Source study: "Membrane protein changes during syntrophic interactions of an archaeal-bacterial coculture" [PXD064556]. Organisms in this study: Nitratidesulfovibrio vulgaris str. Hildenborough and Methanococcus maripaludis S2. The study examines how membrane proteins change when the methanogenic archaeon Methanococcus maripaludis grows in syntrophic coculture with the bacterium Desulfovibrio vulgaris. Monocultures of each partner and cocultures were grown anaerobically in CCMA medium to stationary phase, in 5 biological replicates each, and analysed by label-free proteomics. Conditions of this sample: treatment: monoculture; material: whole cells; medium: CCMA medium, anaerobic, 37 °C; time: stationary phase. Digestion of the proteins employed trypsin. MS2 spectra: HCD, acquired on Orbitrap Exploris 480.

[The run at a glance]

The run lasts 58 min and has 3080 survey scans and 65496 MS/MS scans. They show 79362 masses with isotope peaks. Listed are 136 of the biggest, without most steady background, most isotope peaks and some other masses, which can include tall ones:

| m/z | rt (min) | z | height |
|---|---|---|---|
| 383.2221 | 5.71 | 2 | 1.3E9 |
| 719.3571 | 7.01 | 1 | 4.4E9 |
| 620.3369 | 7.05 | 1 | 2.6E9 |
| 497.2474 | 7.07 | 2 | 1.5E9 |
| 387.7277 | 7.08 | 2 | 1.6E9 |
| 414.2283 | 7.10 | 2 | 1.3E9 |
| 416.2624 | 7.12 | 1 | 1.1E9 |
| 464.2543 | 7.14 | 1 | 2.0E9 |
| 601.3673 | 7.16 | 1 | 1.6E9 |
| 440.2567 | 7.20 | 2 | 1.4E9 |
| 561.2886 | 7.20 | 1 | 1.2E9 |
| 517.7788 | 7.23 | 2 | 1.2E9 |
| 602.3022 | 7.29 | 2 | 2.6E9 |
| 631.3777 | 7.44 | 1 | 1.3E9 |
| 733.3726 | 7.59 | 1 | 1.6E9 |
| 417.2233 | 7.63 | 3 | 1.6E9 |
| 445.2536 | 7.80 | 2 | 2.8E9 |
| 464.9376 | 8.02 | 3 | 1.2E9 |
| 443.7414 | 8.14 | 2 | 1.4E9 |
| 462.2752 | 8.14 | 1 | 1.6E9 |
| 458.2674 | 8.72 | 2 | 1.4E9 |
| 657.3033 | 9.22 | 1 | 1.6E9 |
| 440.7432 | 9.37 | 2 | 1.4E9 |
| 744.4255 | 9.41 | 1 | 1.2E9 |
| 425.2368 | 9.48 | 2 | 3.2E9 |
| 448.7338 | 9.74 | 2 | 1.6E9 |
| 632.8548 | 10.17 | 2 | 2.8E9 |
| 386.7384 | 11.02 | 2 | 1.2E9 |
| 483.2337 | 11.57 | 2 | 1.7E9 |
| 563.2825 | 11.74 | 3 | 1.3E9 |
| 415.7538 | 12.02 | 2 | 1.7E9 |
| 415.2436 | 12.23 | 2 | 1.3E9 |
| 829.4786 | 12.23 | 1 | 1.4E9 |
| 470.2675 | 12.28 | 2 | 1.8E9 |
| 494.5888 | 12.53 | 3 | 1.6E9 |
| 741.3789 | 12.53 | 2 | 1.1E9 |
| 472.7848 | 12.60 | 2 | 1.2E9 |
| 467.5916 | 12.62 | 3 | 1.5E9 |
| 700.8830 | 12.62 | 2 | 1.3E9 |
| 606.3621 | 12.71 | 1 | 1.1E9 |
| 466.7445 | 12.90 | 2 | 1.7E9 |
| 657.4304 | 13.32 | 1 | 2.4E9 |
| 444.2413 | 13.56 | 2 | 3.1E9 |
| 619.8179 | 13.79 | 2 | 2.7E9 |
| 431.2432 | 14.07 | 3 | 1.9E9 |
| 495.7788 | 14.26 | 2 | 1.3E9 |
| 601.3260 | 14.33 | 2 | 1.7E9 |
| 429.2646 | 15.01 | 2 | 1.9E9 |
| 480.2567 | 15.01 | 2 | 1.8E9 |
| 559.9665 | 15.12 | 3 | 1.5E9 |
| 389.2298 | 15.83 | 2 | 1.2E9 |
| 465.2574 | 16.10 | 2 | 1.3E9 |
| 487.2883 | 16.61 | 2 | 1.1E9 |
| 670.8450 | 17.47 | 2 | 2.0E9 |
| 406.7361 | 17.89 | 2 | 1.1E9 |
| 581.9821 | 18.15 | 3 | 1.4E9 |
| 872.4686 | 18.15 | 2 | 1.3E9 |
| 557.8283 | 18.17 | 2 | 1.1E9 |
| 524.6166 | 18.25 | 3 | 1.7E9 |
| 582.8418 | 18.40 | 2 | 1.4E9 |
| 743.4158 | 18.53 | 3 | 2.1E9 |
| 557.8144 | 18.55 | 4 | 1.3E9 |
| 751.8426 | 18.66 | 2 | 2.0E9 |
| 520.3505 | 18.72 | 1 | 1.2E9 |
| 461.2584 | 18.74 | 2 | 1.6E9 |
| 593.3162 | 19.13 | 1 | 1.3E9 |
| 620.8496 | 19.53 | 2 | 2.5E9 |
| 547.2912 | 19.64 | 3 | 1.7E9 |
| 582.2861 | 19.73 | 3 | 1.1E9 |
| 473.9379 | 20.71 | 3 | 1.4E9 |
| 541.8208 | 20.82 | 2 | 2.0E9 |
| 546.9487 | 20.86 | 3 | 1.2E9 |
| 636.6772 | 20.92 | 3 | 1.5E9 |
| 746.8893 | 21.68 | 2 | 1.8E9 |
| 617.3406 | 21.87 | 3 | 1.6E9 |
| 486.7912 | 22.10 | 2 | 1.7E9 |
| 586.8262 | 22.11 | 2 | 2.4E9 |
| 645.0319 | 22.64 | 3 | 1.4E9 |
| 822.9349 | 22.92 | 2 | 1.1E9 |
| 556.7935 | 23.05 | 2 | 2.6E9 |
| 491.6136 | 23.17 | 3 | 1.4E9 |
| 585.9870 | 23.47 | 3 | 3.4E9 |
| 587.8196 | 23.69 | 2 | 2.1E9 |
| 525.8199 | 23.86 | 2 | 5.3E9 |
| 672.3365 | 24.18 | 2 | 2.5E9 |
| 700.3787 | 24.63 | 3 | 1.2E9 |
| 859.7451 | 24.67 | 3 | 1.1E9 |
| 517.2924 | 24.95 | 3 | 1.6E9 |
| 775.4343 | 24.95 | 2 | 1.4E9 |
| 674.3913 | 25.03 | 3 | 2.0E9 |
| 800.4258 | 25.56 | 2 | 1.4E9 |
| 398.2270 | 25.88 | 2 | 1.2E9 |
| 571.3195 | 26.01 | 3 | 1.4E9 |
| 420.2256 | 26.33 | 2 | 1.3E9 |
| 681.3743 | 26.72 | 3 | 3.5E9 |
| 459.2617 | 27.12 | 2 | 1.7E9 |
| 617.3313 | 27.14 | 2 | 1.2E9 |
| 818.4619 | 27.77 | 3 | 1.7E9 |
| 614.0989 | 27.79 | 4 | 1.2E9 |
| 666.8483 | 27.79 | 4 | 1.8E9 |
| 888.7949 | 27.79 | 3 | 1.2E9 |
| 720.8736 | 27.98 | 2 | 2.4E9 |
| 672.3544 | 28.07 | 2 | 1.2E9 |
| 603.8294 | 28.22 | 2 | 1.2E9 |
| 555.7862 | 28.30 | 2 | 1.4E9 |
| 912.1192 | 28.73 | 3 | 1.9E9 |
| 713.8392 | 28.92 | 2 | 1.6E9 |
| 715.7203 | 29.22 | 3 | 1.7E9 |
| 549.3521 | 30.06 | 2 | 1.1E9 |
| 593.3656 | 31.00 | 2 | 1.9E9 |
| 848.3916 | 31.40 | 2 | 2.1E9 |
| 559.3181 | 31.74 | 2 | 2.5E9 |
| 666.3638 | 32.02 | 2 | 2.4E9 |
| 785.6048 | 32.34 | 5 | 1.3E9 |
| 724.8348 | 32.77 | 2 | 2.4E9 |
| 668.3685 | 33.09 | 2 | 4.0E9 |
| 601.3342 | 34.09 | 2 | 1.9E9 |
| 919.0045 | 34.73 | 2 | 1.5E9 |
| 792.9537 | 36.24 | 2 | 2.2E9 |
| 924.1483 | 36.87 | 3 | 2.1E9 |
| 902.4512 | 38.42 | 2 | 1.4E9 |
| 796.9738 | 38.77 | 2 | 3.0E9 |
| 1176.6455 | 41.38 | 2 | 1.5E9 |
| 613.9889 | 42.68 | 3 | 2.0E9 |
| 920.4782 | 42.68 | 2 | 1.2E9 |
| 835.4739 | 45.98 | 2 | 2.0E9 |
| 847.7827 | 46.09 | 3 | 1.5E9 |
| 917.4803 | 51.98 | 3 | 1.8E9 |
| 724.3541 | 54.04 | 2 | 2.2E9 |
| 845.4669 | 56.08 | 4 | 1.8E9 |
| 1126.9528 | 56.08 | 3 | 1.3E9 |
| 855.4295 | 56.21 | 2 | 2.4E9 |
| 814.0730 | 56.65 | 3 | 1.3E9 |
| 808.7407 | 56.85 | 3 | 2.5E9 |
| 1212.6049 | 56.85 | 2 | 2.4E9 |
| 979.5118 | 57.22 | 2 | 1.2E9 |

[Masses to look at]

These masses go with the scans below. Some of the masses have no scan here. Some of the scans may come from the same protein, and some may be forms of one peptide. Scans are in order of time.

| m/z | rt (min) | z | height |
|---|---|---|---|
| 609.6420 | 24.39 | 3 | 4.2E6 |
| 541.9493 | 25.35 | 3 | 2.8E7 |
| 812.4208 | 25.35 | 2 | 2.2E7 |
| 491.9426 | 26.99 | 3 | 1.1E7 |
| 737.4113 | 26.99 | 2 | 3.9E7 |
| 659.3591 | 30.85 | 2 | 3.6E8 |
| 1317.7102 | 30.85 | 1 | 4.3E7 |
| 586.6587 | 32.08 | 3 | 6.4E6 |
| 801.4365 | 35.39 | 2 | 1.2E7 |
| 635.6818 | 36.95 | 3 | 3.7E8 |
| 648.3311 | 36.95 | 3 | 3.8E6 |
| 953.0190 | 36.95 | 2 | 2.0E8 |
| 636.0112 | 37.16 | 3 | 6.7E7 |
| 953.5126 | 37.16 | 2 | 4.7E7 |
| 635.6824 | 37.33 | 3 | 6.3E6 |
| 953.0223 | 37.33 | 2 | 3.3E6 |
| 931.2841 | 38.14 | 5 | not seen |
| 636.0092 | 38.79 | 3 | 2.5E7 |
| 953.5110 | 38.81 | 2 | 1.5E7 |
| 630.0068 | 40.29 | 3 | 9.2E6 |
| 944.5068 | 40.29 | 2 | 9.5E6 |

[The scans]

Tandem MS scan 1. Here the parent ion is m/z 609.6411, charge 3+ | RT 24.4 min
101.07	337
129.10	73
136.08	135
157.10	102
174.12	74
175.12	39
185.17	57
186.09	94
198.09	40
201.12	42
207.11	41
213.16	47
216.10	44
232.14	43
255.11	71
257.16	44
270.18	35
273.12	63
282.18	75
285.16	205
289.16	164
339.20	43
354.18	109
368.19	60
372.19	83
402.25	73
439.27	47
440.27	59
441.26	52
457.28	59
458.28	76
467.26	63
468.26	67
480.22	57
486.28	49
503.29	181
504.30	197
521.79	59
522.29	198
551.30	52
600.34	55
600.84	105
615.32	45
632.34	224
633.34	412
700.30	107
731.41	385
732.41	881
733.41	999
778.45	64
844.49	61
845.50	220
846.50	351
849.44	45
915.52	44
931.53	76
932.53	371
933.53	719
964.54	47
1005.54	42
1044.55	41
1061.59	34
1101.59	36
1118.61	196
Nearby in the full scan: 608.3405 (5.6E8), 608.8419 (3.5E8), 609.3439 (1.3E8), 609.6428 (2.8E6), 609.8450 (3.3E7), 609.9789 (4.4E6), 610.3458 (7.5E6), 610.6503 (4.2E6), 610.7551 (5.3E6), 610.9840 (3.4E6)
Fragment annotation: {"y1-H2O+": 129.10, "Imm-Y": 136.08, "b4+": 480.22, "b6+": 700.30, "y6+": 778.45, "y8+": 964.54}
Assignment: HVENYGYSVFNIEKK 0.90
Source protein: D-aminoacyl-tRNA deacylase (dtdA, Q6LYK1)
Likely interfering peptide: VGQSIVETIGGR [z=2] - b2+ 157.10, y2+ 232.14, b3+ 285.16, y3+ 289.16, b4+ 372.19, y4+ 402.25, y5+ 503.29, y6+ 632.34, y7+ 731.41, y8+ 844.49

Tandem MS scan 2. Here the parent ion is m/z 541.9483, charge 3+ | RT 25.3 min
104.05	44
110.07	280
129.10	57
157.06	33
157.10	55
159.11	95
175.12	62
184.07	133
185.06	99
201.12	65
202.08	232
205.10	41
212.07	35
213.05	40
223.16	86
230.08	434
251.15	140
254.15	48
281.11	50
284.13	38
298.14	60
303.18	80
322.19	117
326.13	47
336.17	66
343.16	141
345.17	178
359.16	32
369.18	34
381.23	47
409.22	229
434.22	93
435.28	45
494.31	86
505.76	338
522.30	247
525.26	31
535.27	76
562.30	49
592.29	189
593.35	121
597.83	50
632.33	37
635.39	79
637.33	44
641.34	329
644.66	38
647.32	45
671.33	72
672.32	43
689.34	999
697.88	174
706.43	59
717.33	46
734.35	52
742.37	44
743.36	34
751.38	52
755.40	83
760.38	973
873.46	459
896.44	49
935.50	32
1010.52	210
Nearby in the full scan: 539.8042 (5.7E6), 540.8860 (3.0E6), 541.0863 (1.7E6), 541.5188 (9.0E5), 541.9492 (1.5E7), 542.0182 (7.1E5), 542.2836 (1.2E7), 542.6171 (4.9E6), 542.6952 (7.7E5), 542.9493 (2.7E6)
Fragment annotation: {"Imm-M": 104.05, "Imm-H": 110.07, "y1+": 175.12, "int. LS": 201.12, "a2+": 202.08, "b2-H2O+": 212.07, "b2-NH3+": 213.05, "int. IH-CO": 223.16, "b2+": 230.08, "int. IH": 251.15, "y3+": 303.18, "int. AIH": 322.19, "b3-NH3+": 326.13, "y7-H2O++": 336.17, "b3+": 343.16, "y7++": 345.17, "int. SAIH": 409.22, "y4+": 434.22, "y10++": 505.76, "y5+": 535.27, "y11++": 562.30, "y6+": 592.29, "y12++": 597.83, "y13-H2O++": 632.33, "y13++": 641.34, "y7-H2O+": 671.33, "y7-NH3+": 672.32, "y7+": 689.34, "y14++": 697.88, "b7-NH3+": 734.35, "y8-H2O+": 742.37, "y15++": 755.40, "y8+": 760.38, "y9+": 873.46, "b9+": 935.50, "y10+": 1010.52}
Assignment: NDLSAIHIAPGTMAGR 0.99
Source protein: Large ribosomal subunit protein uL4 (rpl4, P60846)

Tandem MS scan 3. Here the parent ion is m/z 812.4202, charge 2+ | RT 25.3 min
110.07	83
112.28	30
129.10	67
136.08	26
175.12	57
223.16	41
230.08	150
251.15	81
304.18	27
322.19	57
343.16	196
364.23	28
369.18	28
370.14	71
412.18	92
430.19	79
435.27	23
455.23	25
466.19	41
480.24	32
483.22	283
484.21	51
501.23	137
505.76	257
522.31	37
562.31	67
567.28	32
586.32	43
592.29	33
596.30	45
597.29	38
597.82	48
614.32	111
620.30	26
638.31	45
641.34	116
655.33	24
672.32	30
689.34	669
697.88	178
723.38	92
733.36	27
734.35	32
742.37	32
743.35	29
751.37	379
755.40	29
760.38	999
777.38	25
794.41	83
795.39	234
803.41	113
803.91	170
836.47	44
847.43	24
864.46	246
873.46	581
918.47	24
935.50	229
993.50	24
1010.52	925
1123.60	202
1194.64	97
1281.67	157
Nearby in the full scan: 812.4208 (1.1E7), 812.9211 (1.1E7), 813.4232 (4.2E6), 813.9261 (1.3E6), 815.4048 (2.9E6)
Same neutral mass as scan 2, at another charge and at about the same time. Recurring here: scan 2's y9+, y10+, y10++, y11++, y12++, y13++, y14++ and y15++.
Fragment annotation: {"Imm-H": 110.07, "y1+": 175.12, "int. IH-CO": 223.16, "b2+": 230.08, "int. IH": 251.15, "int. AIH": 322.19, "b3+": 343.16, "int. IHI": 364.23, "b4-H2O+": 412.18, "b4+": 430.19, "int. AIHI": 435.27, "b5-H2O+": 483.22, "b5+": 501.23, "y10++": 505.76, "y11++": 562.31, "a6+": 586.32, "y6+": 592.29, "b6-H2O+": 596.30, "b6-NH3+": 597.29, "y12++": 597.82, "b6+": 614.32, "y13++": 641.34, "y7-NH3+": 672.32, "y7+": 689.34, "y14++": 697.88, "a7+": 723.38, "b7-H2O+": 733.36, "b7-NH3+": 734.35, "y8-H2O+": 742.37, "y8-NH3+": 743.35, "b7+": 751.37, "y15++": 755.40, "y8+": 760.38, "precursor-H2O++": 803.41, "precursor-NH3++": 803.91, "a8+": 836.47, "b8-NH3+": 847.43, "b8+": 864.46, "y9+": 873.46, "b9-NH3+": 918.47, "b9+": 935.50, "y10-NH3+": 993.50, "y10+": 1010.52, "y11+": 1123.60, "y12+": 1194.64, "y13+": 1281.67}
Assignment: NDLSAIHIAPGTMAGR 0.99
Source protein: Large ribosomal subunit protein uL4 (rpl4, P60846)

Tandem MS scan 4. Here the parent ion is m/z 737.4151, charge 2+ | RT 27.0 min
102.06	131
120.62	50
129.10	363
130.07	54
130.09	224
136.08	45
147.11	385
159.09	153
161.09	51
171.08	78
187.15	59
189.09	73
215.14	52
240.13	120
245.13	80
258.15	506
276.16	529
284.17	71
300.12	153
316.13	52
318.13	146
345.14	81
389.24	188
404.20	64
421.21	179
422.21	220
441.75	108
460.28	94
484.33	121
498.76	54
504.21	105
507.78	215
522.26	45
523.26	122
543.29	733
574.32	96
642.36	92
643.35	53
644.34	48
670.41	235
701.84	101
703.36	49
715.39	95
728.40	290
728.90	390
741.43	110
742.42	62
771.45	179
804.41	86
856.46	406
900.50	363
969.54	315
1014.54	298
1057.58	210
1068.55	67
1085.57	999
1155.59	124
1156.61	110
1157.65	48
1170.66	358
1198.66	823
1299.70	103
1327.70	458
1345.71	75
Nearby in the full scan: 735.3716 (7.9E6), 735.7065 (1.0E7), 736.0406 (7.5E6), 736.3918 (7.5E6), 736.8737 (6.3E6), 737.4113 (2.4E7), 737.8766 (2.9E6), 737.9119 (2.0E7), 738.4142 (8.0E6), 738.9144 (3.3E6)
Fragment annotation: {"Imm-E": 102.06, "y1-H2O+": 129.10, "y1-NH3+": 130.09, "y1+": 147.11, "Imm-W": 159.09, "int. LT-CO": 187.15, "int. LT": 215.14, "y2-H2O+": 258.15, "y2+": 276.16, "int. TEN": 345.14, "y3+": 389.24, "b7-H2O++": 441.75, "y4+": 460.28, "b4+": 484.33, "b8-H2O++": 498.76, "b8++": 507.78, "b9++": 543.29, "y5+": 574.32, "b5+": 670.41, "y6+": 703.36, "precursor-H2O++": 728.40, "precursor-NH3++": 728.90, "b6+": 771.45, "y7+": 804.41, "b7+": 900.50, "b8+": 1014.54, "a9+": 1057.58, "b9-NH3+": 1068.55, "b9+": 1085.57, "b10+": 1198.66, "y11-H2O+": 1299.70, "b11+": 1327.70}
Assignment: RLTLWTENAIEK 0.90
Source protein: Large ribosomal subunit protein uL4 (rpl4, P60846)

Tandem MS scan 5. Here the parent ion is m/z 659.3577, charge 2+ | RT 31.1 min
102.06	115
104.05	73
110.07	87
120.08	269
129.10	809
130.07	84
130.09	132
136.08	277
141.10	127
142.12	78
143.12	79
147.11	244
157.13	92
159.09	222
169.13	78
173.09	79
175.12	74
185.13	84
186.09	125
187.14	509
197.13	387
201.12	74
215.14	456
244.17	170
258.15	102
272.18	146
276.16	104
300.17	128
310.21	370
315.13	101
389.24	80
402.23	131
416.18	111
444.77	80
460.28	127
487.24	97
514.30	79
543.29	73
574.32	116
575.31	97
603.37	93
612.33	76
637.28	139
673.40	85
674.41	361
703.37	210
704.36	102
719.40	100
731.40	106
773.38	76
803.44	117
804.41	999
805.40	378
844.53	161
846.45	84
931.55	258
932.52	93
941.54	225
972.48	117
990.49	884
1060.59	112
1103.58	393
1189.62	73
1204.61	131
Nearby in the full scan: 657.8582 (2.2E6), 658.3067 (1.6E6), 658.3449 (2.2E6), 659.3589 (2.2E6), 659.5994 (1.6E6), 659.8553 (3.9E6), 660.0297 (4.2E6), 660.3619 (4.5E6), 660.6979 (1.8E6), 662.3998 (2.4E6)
Relative to scan 4, the neutral mass is about 156.11 Da lighter. Shared peaks include that scan's y1+, y2+, y3+, y4+, y5+, y6+ and y7+. Moved by the same mass: that scan's b5+ to 514.30 (b4+ here).
Fragment annotation: {"Imm-E": 102.06, "y1-H2O+": 129.10, "y1-NH3+": 130.09, "y1+": 147.11, "int. AI-CO": 157.13, "Imm-W": 159.09, "int. AI": 185.13, "int. NA": 186.09, "a2+": 187.14, "b2-H2O+": 197.13, "b2+": 215.14, "y2-H2O+": 258.15, "int. LW-CO": 272.18, "y2+": 276.16, "int. LW": 300.17, "b3-H2O+": 310.21, "int. ENA": 315.13, "y3+": 389.24, "int. TENA": 416.18, "y4+": 460.28, "y8-NH3++": 487.24, "b4+": 514.30, "y9-H2O++": 543.29, "y5+": 574.32, "y6+": 703.37, "y7+": 804.41, "y8-H2O+": 972.48, "y8+": 990.49, "y9+": 1103.58}
Assignment: LTLWTENAIEK 0.99
Source protein: Large ribosomal subunit protein uL4 (rpl4, P60846)
Likely interfering peptide: KNKFGLDIESGIALETIK [z=3] - y5+ 603.37, y6+ 674.41, b7+ 803.44, y9+ 931.55, y10+ 1060.59, b11+ 1189.62

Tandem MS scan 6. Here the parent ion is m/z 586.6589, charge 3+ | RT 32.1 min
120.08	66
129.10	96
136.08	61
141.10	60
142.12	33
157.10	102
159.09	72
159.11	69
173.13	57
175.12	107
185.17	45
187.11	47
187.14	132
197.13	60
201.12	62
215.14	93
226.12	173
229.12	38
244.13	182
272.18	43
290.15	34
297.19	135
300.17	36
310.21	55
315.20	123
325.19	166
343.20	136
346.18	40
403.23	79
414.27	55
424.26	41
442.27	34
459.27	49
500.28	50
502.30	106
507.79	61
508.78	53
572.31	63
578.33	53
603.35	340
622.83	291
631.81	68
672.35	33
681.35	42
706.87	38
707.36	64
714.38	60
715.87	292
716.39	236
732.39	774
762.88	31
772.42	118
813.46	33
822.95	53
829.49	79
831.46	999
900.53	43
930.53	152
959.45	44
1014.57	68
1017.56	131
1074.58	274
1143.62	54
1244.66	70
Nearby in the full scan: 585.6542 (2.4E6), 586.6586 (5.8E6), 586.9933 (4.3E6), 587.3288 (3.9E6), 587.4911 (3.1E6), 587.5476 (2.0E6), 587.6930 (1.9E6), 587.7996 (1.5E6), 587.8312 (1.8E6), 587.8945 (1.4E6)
Against scan 5, the neutral mass is about 440.25 Da heavier. Recurring here: scan 5's b2+. Moved by the same mass: scan 5's y3+ to 829.49 (y7+ here), y4+ to 900.53 (y8+ here), y5+ to 1014.57 (y9+ here), y6+ to 1143.62 (y10+ here), y7+ to 1244.66 (y11+ here).
Fragment annotation: {"Imm-W": 159.09, "y1+": 175.12, "a2+": 187.14, "b2-H2O+": 197.13, "b2+": 215.14, "b3-H2O+": 310.21, "y3+": 346.18, "int. AIEK": 442.27, "y4+": 459.27, "y9++": 507.79, "y10++": 572.31, "y11++": 622.83, "y12-H2O++": 706.87, "y12-NH3++": 707.36, "y12++": 715.87, "y13++": 772.42, "y14++": 822.95, "y7+": 829.49, "y8+": 900.53, "y9+": 1014.57, "y10+": 1143.62, "y11+": 1244.66}
Assignment: LTLWTENAIEKINGR 0.99
Source protein: Large ribosomal subunit protein uL4 (rpl4, P60846)

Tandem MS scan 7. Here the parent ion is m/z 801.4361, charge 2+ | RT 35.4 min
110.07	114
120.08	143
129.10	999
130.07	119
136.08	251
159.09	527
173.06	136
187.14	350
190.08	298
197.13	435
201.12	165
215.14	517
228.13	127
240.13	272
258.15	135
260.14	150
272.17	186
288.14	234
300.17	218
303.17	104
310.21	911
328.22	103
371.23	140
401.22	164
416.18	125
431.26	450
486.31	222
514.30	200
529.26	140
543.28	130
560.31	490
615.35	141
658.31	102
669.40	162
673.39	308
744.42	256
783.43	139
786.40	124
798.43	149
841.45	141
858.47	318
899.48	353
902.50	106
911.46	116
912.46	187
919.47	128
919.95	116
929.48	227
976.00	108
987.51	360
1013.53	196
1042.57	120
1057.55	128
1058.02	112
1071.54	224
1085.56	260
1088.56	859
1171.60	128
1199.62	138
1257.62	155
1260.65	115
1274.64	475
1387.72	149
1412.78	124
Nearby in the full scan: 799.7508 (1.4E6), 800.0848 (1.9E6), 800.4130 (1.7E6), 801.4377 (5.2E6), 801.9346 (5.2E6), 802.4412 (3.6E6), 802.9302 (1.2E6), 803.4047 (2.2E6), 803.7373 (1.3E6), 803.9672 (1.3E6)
Relative to scan 6, this peptide measures about 156.10 Da lighter. Recurring here: scan 6's b2+. Moved by the same mass: scan 6's y3+ to 190.08 (y2+ here), y4+ to 303.17 (y3+ here), y7+ to 673.39 (y6+ here), y8+ to 744.42 (y7+ here), y9+ to 858.47 (y8+ here).
Fragment annotation: {"Imm-W": 159.09, "y2-NH3+": 173.06, "a2+": 187.14, "y2+": 190.08, "b2-H2O+": 197.13, "b2+": 215.14, "int. IN": 228.13, "int. EK-H2O": 240.13, "int. EK": 258.15, "int. WT-CO": 260.14, "int. LW-CO": 272.17, "int. WT": 288.14, "int. LW": 300.17, "y3+": 303.17, "b3-H2O+": 310.21, "b3+": 328.22, "int. IEK": 371.23, "int. TLW": 401.22, "int. TENA": 416.18, "y4+": 431.26, "b4+": 514.30, "y5-NH3+": 543.28, "y5+": 560.31, "b5+": 615.35, "y6+": 673.39, "y7+": 744.42, "y8-NH3+": 841.45, "y8+": 858.47, "b8-H2O+": 911.46, "b8-NH3+": 912.46, "b8+": 929.48, "y9+": 987.51, "b9+": 1042.57, "y10-NH3+": 1071.54, "y10+": 1088.56, "b10+": 1171.60, "y11-NH3+": 1257.62, "y11+": 1274.64, "y12+": 1387.72, "b12+": 1412.78}
Assignment: LTLWTENAIEKING 0.99
Source protein: Large ribosomal subunit protein uL4 (rpl4, P60846)

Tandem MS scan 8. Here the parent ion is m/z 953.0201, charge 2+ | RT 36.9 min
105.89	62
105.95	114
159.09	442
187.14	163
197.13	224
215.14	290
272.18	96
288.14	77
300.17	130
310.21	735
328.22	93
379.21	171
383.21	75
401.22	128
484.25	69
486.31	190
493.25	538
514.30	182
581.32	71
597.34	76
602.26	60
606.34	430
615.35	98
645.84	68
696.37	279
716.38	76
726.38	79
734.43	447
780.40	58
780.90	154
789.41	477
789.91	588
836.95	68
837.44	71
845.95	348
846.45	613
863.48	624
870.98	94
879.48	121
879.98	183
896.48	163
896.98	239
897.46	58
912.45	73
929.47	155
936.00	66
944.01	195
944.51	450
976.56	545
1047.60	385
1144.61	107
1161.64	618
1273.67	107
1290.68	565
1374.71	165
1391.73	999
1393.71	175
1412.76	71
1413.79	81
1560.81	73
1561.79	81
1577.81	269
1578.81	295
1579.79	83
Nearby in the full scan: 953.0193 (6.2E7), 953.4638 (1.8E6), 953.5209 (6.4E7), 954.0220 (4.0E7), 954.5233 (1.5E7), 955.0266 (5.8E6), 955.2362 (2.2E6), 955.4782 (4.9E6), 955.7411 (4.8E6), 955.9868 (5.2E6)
Relative to scan 6, the neutral mass is about 147.07 Da heavier. Shared peaks include scan 6's b2+. Shifted by that mass: that scan's y3+ to 493.25 (y4+ here), y4+ to 606.34 (y5+ here), y7+ to 976.56 (y8+ here), y8+ to 1047.60 (y9+ here), y9+ to 1161.64 (y10+ here).
Fragment annotation: {"Imm-W": 159.09, "a2+": 187.14, "b2-H2O+": 197.13, "b2+": 215.14, "int. LW-CO": 272.18, "int. WT": 288.14, "int. LW": 300.17, "b3-H2O+": 310.21, "b3+": 328.22, "y3+": 379.21, "int. TLW-H2O": 383.21, "int. TLW": 401.22, "a4+": 486.31, "y4+": 493.25, "b4+": 514.30, "y10++": 581.32, "b5-H2O+": 597.34, "y5+": 606.34, "b5+": 615.35, "y11++": 645.84, "y12++": 696.37, "b6-H2O+": 726.38, "y6+": 734.43, "y13-H2O++": 780.40, "y13-NH3++": 780.90, "y13++": 789.41, "y13++ isotope": 789.91, "y14-H2O++": 836.95, "y14-NH3++": 837.44, "y14++": 845.95, "y7-NH3+": 846.45, "y7+": 863.48, "y15++": 896.48, "y15++ isotope": 896.98, "b8-NH3+": 912.45, "b8+": 929.47, "precursor-H2O++": 944.01, "precursor-NH3++": 944.51, "y8+": 976.56, "y9+": 1047.60, "y10-NH3+": 1144.61, "y10+": 1161.64, "y11+": 1290.68, "y12-NH3+": 1374.71, "y12+": 1391.73, "y13+": 1577.81, "y13+ isotope": 1578.81}
Assignment: LTLWTENAIEKINGRF 0.99
Source protein: Large ribosomal subunit protein uL4 (rpl4, P60846)

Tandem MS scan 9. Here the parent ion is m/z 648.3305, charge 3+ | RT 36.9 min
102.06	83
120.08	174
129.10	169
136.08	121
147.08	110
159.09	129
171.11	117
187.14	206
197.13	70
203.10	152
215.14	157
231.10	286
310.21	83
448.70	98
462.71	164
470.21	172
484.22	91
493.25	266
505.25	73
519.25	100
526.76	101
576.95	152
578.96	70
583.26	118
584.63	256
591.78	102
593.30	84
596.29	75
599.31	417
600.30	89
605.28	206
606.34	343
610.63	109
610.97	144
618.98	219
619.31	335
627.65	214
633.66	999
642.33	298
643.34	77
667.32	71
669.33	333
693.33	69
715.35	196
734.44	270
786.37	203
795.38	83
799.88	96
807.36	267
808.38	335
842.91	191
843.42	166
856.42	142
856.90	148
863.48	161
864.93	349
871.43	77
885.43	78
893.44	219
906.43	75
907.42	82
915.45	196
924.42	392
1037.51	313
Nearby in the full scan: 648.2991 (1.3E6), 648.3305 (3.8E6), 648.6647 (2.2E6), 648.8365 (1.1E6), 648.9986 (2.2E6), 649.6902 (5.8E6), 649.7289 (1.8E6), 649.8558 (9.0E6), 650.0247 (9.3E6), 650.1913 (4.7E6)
Against scan 8, this peptide measures about 37.94 Da heavier. Shared peaks include scan 8's b2+, y4+, y5+, y6+ and y7+. Shifted by that mass, divided by the ion's charge: that scan's y12++ to 715.35, y13++ to 808.38, y14++ to 864.93, y15++ to 915.45.
Fragment annotation: {"Imm-E": 102.06, "Imm-F": 120.08, "Imm-W": 159.09, "a2+": 187.14, "b2-H2O+": 197.13, "b2+": 215.14, "b3-H2O+": 310.21, "y4+": 493.25, "y14+++": 576.95, "y5+": 606.34, "y15+++": 610.63, "y15+++ isotope": 610.97, "precursor-H2O+++": 642.33, "b11++": 669.33, "y12++": 715.35, "y6+": 734.44, "y13-NH3++": 799.88, "y13++": 808.38, "y14-NH3++": 856.42, "y7+": 863.48, "y14++": 864.93, "y15++": 915.45}
Assignment: LTLWTENAIEKINGRF and a calcium ion in place of two protons (+37.947 Da), position not fixed by the fragments 0.90
Source protein: Large ribosomal subunit protein uL4 (rpl4, P60846)

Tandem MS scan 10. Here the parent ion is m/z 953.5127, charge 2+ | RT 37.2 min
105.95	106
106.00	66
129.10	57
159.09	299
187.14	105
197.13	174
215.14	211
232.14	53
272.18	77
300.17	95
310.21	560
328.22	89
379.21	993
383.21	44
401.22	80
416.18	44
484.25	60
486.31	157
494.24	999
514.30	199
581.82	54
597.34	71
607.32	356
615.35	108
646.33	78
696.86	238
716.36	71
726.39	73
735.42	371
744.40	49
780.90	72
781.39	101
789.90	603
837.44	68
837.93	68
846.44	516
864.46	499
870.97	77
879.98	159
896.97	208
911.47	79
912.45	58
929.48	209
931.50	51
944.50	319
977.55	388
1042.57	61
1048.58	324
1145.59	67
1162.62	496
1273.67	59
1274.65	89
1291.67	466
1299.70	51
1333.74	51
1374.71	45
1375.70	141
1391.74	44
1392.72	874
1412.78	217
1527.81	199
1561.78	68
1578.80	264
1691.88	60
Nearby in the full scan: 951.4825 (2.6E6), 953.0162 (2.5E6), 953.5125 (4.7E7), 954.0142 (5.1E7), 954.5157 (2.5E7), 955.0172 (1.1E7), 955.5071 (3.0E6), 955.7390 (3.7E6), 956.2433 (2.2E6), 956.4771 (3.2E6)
Against scan 8, the neutral mass is about 0.99 Da heavier. Recurring here: scan 8's b2+, b3+, b4+, b5+, b8+ and y3+. Shifted by that mass: that scan's y4+ to 494.24, y5+ to 607.32, y6+ to 735.42, y7+ to 864.46, y8+ to 977.55.
Fragment annotation: {"Imm-W": 159.09, "a2+": 187.14, "b2-H2O+": 197.13, "b2+": 215.14, "int. LW-CO": 272.18, "int. LW": 300.17, "b3-H2O+": 310.21, "b3+": 328.22, "y3+": 379.21, "int. TLW-H2O": 383.21, "int. TLW": 401.22, "int. TENA": 416.18, "a4+": 486.31, "y4+": 494.24, "b4+": 514.30, "y10++": 581.82, "b5-H2O+": 597.34, "y5+": 607.32, "b5+": 615.35, "y11++": 646.33, "y12++": 696.86, "b6-H2O+": 726.39, "y6+": 735.42, "b6+": 744.40, "y13-H2O++": 780.90, "y13-NH3++": 781.39, "y13++": 789.90, "y14-H2O++": 837.44, "y14-NH3++": 837.93, "y14++": 846.44, "y7+": 864.46, "b15++": 870.97, "y15++": 896.97, "b8-H2O+": 911.47, "b8-NH3+": 912.45, "b8+": 929.48, "precursor-H2O++": 944.50, "y8+": 977.55, "b9+": 1042.57, "y9+": 1048.58, "y10-NH3+": 1145.59, "y10+": 1162.62, "y11-NH3+": 1274.65, "y11+": 1291.67, "b11+": 1299.70, "y12-H2O+": 1374.71, "y12-NH3+": 1375.70, "y12+": 1392.72, "b12+": 1412.78, "b13+": 1527.81, "y13+": 1578.80, "y14+": 1691.88}
Assignment: LTLWTENAIEKIN[Deamidated]GRF 0.99
Source protein: Large ribosomal subunit protein uL4 (rpl4, P60846)

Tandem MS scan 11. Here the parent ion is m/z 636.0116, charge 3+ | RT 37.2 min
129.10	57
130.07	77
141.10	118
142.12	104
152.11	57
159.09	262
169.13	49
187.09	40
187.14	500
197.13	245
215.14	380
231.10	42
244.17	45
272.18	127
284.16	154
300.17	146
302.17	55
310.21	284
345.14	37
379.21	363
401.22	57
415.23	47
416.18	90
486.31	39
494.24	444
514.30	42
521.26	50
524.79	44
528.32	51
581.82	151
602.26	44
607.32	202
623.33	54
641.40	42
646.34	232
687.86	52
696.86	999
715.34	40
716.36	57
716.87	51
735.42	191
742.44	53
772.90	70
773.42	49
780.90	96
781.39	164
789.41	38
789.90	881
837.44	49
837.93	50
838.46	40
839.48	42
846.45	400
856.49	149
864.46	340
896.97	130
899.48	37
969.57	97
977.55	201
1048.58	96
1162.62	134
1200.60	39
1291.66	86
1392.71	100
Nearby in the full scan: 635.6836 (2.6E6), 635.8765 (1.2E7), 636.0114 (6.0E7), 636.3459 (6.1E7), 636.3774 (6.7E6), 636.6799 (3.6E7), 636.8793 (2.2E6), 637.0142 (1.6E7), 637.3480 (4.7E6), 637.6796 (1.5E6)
The same neutral mass as scan 10, at another charge and at about the same time. The peaks in common include that scan's y10++, y11+, y11++, y12+, y12++, y13++, y14++ and y15++.
Fragment annotation: {"Imm-W": 159.09, "a2+": 187.14, "b2-H2O+": 197.13, "b2+": 215.14, "int. TE": 231.10, "int. LW-CO": 272.18, "int. LW": 300.17, "b3-H2O+": 310.21, "int. TEN": 345.14, "y3+": 379.21, "int. TLW": 401.22, "int. TENA": 416.18, "a4+": 486.31, "y4+": 494.24, "b4+": 514.30, "y9++": 524.79, "y10++": 581.82, "y5+": 607.32, "y11++": 646.34, "y12-H2O++": 687.86, "y12++": 696.86, "y6+": 735.42, "y13-H2O++": 780.90, "y13-NH3++": 781.39, "y13++": 789.90, "y14-H2O++": 837.44, "y14-NH3++": 837.93, "y14++": 846.45, "y7+": 864.46, "y15++": 896.97, "y8+": 977.55, "y9+": 1048.58, "y10+": 1162.62, "y11+": 1291.66, "y12+": 1392.71}
Assignment: LTLWTENAIEKIN[Deamidated]GRF 0.99
Source protein: Large ribosomal subunit protein uL4 (rpl4, P60846)

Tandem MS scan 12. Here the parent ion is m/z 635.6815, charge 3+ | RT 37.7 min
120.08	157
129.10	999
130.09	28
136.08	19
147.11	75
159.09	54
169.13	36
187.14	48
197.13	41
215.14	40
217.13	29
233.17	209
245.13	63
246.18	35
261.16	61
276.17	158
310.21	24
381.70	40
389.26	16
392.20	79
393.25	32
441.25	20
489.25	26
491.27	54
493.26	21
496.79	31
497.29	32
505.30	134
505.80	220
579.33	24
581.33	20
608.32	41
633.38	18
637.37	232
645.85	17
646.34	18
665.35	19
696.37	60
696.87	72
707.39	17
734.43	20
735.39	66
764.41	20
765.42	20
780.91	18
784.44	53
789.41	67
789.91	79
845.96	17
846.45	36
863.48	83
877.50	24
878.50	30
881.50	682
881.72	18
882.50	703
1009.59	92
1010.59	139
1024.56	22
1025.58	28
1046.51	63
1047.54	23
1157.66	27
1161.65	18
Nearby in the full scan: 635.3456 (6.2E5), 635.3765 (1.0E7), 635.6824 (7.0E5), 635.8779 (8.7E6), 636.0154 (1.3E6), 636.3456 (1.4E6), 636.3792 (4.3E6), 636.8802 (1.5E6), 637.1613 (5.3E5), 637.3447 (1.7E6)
The same neutral mass as scan 8, in a different charge state. The peaks in common include that scan's y6+, y7+, y10+, y10++, y11++, y12++, y13++ and y14++.
Fragment annotation: {"Imm-F": 120.08, "Imm-W": 159.09, "a2+": 187.14, "b2-H2O+": 197.13, "b2+": 215.14, "b3-H2O+": 310.21, "y4+": 493.26, "y10++": 581.33, "y11++": 645.85, "y12++": 696.37, "y12++ isotope": 696.87, "y6+": 734.43, "y13-NH3++": 780.91, "y13++": 789.41, "y13++ isotope": 789.91, "y14++": 845.96, "y7-NH3+": 846.45, "y7+": 863.48, "b9-H2O+": 1024.56, "y10+": 1161.65}
Assignment: LTLWTENAIEKINGRF 0.90
Source protein: Large ribosomal subunit protein uL4 (rpl4, P60846)
Likely interfering peptide: LFKPFPFFVK [z=2] - y1+ 147.11, y2+ 246.18, b2+ 261.16, b3+ 389.26, y3+ 393.25, b5+ 633.38, y5+ 637.37, y6+ 784.44, b7+ 877.50, y7+ 881.50, y8+ 1009.59

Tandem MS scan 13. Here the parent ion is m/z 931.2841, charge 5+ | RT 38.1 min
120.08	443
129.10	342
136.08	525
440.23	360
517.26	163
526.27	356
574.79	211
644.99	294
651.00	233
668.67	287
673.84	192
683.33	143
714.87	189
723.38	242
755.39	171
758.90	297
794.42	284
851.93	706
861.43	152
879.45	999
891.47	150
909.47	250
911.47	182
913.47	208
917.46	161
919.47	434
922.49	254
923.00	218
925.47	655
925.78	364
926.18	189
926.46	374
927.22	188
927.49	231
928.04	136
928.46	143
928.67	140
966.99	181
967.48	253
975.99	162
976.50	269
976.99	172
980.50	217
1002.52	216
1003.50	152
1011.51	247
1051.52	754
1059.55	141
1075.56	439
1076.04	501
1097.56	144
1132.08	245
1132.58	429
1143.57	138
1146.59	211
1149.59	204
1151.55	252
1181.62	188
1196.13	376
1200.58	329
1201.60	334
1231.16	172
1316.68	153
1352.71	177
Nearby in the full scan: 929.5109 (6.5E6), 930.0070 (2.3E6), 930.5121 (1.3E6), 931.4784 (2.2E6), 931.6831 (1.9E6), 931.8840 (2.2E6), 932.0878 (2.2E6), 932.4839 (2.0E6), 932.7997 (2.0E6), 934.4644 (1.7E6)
Fragment annotation: none
Assignment: unassigned

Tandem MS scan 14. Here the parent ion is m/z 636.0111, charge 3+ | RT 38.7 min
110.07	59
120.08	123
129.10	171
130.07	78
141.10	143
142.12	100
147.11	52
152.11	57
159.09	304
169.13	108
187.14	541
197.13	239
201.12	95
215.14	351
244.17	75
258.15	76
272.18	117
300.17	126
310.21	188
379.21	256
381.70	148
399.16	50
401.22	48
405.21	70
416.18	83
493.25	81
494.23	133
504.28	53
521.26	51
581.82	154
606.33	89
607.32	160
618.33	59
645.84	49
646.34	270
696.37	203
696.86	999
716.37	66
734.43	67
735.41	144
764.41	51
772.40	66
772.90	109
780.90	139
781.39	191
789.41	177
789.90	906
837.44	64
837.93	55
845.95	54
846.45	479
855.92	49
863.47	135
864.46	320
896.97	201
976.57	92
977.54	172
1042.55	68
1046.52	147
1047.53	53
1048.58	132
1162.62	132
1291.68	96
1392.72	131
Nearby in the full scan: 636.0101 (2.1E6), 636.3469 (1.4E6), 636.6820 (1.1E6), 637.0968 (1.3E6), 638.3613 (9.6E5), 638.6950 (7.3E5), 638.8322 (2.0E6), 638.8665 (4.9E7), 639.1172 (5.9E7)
The same neutral mass as scan 10, in a different charge state, but 2 min later. Recurring here: scan 10's y10++, y11+, y11++, y12+, y12++, y13++, y14++ and y15++.
Fragment annotation: {"Imm-F": 120.08, "Imm-W": 159.09, "a2+": 187.14, "b2-H2O+": 197.13, "b2+": 215.14, "int. EK": 258.15, "int. LW-CO": 272.18, "int. LW": 300.17, "b3-H2O+": 310.21, "y3+": 379.21, "int. TLW": 401.22, "int. TENA": 416.18, "y4+": 494.23, "y10++": 581.82, "y5+": 607.32, "y11++": 646.34, "y12++": 696.86, "y6+": 735.41, "b13++": 764.41, "y13-H2O++": 780.90, "y13-NH3++": 781.39, "y13++": 789.90, "y14-H2O++": 837.44, "y14-NH3++": 837.93, "y14++": 846.45, "y7+": 864.46, "y15++": 896.97, "y8+": 977.54, "b9+": 1042.55, "y9+": 1048.58, "y10+": 1162.62, "y11+": 1291.68, "y12+": 1392.72}
Assignment: LTLWTENAIEKIN[Deamidated]GRF 0.95
Source protein: Large ribosomal subunit protein uL4 (rpl4, P60846)

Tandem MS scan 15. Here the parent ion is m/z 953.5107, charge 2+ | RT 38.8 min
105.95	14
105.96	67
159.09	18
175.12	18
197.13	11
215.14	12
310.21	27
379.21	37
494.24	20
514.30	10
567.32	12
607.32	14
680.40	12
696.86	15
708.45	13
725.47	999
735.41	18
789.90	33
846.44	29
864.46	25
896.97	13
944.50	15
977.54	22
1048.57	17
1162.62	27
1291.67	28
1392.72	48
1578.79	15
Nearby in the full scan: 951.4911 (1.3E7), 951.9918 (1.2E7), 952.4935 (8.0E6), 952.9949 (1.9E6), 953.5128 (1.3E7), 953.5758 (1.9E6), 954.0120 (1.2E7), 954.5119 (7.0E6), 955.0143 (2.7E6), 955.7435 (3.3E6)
Same precursor as scan 10, but 2 min later. Shared peaks include scan 10's y10+, y11+, y12+, y12++, y13+, y13++, y14++ and y15++.
Fragment annotation: {"Imm-W": 159.09, "b2-H2O+": 197.13, "b2+": 215.14, "b3-H2O+": 310.21, "y3+": 379.21, "y4+": 494.24, "b4+": 514.30, "y5+": 607.32, "y12++": 696.86, "y6+": 735.41, "y13++": 789.90, "y14++": 846.44, "y7+": 864.46, "y15++": 896.97, "precursor-H2O++": 944.50, "y8+": 977.54, "y9+": 1048.57, "y10+": 1162.62, "y11+": 1291.67, "y12+": 1392.72, "y13+": 1578.79}
Assignment: LTLWTENAIEKIN[Deamidated]GRF 0.98
Source protein: Large ribosomal subunit protein uL4 (rpl4, P60846)

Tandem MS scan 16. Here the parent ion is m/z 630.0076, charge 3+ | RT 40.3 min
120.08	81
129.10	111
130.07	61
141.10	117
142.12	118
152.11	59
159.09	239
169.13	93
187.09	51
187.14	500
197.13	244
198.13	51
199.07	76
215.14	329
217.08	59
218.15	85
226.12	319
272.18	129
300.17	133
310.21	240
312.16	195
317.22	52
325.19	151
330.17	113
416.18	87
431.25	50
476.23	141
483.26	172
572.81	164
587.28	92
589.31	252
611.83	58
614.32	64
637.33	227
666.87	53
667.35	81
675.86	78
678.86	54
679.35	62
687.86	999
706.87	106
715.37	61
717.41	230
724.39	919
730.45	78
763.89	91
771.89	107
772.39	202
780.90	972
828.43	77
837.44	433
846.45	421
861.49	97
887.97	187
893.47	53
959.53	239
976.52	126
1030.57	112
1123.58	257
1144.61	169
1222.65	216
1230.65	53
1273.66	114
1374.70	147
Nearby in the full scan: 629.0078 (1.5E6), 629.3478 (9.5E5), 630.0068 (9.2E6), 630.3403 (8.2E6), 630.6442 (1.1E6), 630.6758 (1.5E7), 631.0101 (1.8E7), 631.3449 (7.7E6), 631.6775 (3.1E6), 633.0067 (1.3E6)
Relative to scan 12, the neutral mass is about 17.02 Da lighter. The peaks in common include that scan's b2+. Moved by the same mass, divided by the ion's charge: scan 12's y4+ to 476.23, y6+ to 717.41, y7+ to 846.45, y10+ to 1144.61, y10++ to 572.81.
Fragment annotation: {"Imm-F": 120.08, "Imm-W": 159.09, "a2+": 187.14, "b2-H2O+": 197.13, "b2+": 215.14, "int. LW-CO": 272.18, "int. LW": 300.17, "b3-H2O+": 310.21, "int. TENA": 416.18, "y4+": 476.23, "y10++": 572.81, "y5+": 589.31, "y11++": 637.33, "y12-H2O++": 678.86, "y12-NH3++": 679.35, "y12++": 687.86, "y6+": 717.41, "y13-H2O++": 771.89, "y13-NH3++": 772.39, "y13++": 780.90, "y7-H2O+": 828.43, "y14++": 837.44, "y7+": 846.45, "y15++": 887.97, "y8+": 959.53, "y9+": 1030.57, "y10+": 1144.61, "y11+": 1273.66, "y12+": 1374.70}
Assignment: LTLWTENAIEKIN[Ammonia-loss]GRF 0.70
Source protein: Large ribosomal subunit protein uL4 (rpl4, P60846), if the peptide is right

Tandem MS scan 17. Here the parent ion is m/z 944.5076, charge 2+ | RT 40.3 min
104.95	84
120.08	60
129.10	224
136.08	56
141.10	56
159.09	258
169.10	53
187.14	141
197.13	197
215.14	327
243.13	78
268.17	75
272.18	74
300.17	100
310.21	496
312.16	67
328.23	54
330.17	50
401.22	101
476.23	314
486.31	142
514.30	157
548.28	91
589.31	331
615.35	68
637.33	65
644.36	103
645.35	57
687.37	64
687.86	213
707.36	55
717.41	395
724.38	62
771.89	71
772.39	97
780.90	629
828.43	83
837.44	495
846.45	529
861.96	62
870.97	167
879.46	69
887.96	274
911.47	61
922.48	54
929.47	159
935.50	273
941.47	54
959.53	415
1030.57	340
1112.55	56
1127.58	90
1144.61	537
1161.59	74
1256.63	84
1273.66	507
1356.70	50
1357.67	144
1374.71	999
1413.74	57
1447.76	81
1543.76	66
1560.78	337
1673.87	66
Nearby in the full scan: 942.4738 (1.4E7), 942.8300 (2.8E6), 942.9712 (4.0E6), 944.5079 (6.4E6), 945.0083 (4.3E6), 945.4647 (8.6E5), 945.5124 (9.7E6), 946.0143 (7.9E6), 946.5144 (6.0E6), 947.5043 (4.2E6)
Compared with scan 12, the neutral mass is about 17.02 Da lighter. Shared peaks include scan 12's b2+. Moved by the same mass, divided by the ion's charge: that scan's y4+ to 476.23, y6+ to 717.41, y7+ to 846.45, y10+ to 1144.61, y11++ to 637.33.
Fragment annotation: {"Imm-F": 120.08, "Imm-W": 159.09, "a2+": 187.14, "b2-H2O+": 197.13, "b2+": 215.14, "int. IE": 243.13, "int. LW-CO": 272.18, "int. LW": 300.17, "b3-H2O+": 310.21, "b3+": 328.23, "int. TLW": 401.22, "y4+": 476.23, "a4+": 486.31, "b4+": 514.30, "y5+": 589.31, "b5+": 615.35, "y11++": 637.33, "y12++": 687.86, "y6+": 717.41, "y13-H2O++": 771.89, "y13-NH3++": 772.39, "y13++": 780.90, "y14++": 837.44, "y7+": 846.45, "b15++": 861.96, "y15++": 887.96, "b8-H2O+": 911.47, "b8+": 929.47, "precursor-H2O++": 935.50, "y8+": 959.53, "y9+": 1030.57, "y10-NH3+": 1127.58, "y10+": 1144.61, "y11-NH3+": 1256.63, "y11+": 1273.66, "y12-H2O+": 1356.70, "y12-NH3+": 1357.67, "y12+": 1374.71, "y13-NH3+": 1543.76, "y13+": 1560.78, "y14+": 1673.87}
Assignment: LTLWTENAIEKIN[Ammonia-loss]GRF 0.70
Source protein: Large ribosomal subunit protein uL4 (rpl4, P60846), if the peptide is right

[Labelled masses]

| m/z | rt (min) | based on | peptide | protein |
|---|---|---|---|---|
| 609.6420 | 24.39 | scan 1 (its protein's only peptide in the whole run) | HVENYGYSVFNIEKK | dtdA (rests on one peptide) |
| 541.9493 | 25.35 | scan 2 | NDLSAIHIAPGTMAGR | rpl4 |
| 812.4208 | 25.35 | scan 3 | NDLSAIHIAPGTMAGR | rpl4 |
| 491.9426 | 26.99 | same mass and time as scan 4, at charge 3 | RLTLWTENAIEK | rpl4 |
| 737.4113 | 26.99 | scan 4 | RLTLWTENAIEK | rpl4 |
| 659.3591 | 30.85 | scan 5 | LTLWTENAIEK | rpl4 |
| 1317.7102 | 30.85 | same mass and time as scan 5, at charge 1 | LTLWTENAIEK | rpl4 |
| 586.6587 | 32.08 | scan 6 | LTLWTENAIEKINGR | rpl4 |
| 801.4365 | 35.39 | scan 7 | LTLWTENAIEKING | rpl4 |
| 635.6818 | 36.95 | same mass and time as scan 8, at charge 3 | LTLWTENAIEKINGRF | rpl4 |
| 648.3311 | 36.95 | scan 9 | LTLWTENAIEKINGRF and a calcium ion in place of two protons (+37.947 Da), position not fixed by the fragments | rpl4 |
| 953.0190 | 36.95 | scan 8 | LTLWTENAIEKINGRF | rpl4 |
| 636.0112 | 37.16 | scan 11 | LTLWTENAIEKIN[Deamidated]GRF | rpl4 |
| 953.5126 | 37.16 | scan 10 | LTLWTENAIEKIN[Deamidated]GRF | rpl4 |
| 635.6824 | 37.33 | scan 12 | LTLWTENAIEKINGRF | rpl4 |
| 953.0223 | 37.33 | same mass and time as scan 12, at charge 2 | LTLWTENAIEKINGRF | rpl4 |
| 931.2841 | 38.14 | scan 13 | not assigned | - |
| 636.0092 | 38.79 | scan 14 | LTLWTENAIEKIN[Deamidated]GRF | rpl4 |
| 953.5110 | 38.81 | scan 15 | LTLWTENAIEKIN[Deamidated]GRF | rpl4 |
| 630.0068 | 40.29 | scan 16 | LTLWTENAIEKIN[Ammonia-loss]GRF (uncertain) | rpl4, if the peptide is right |
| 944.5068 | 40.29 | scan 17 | LTLWTENAIEKIN[Ammonia-loss]GRF (uncertain) | rpl4, if the peptide is right |

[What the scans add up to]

- Scans 2, 3, 4, 5, 6, 7, 8, 9, 10, 11, 12, 14 and 15: 6 peptides of Large ribosomal subunit protein uL4 (rpl4, P60846). These scans cover residues 221-252 of its 252 residues. Scans 16 and 17 may belong here too.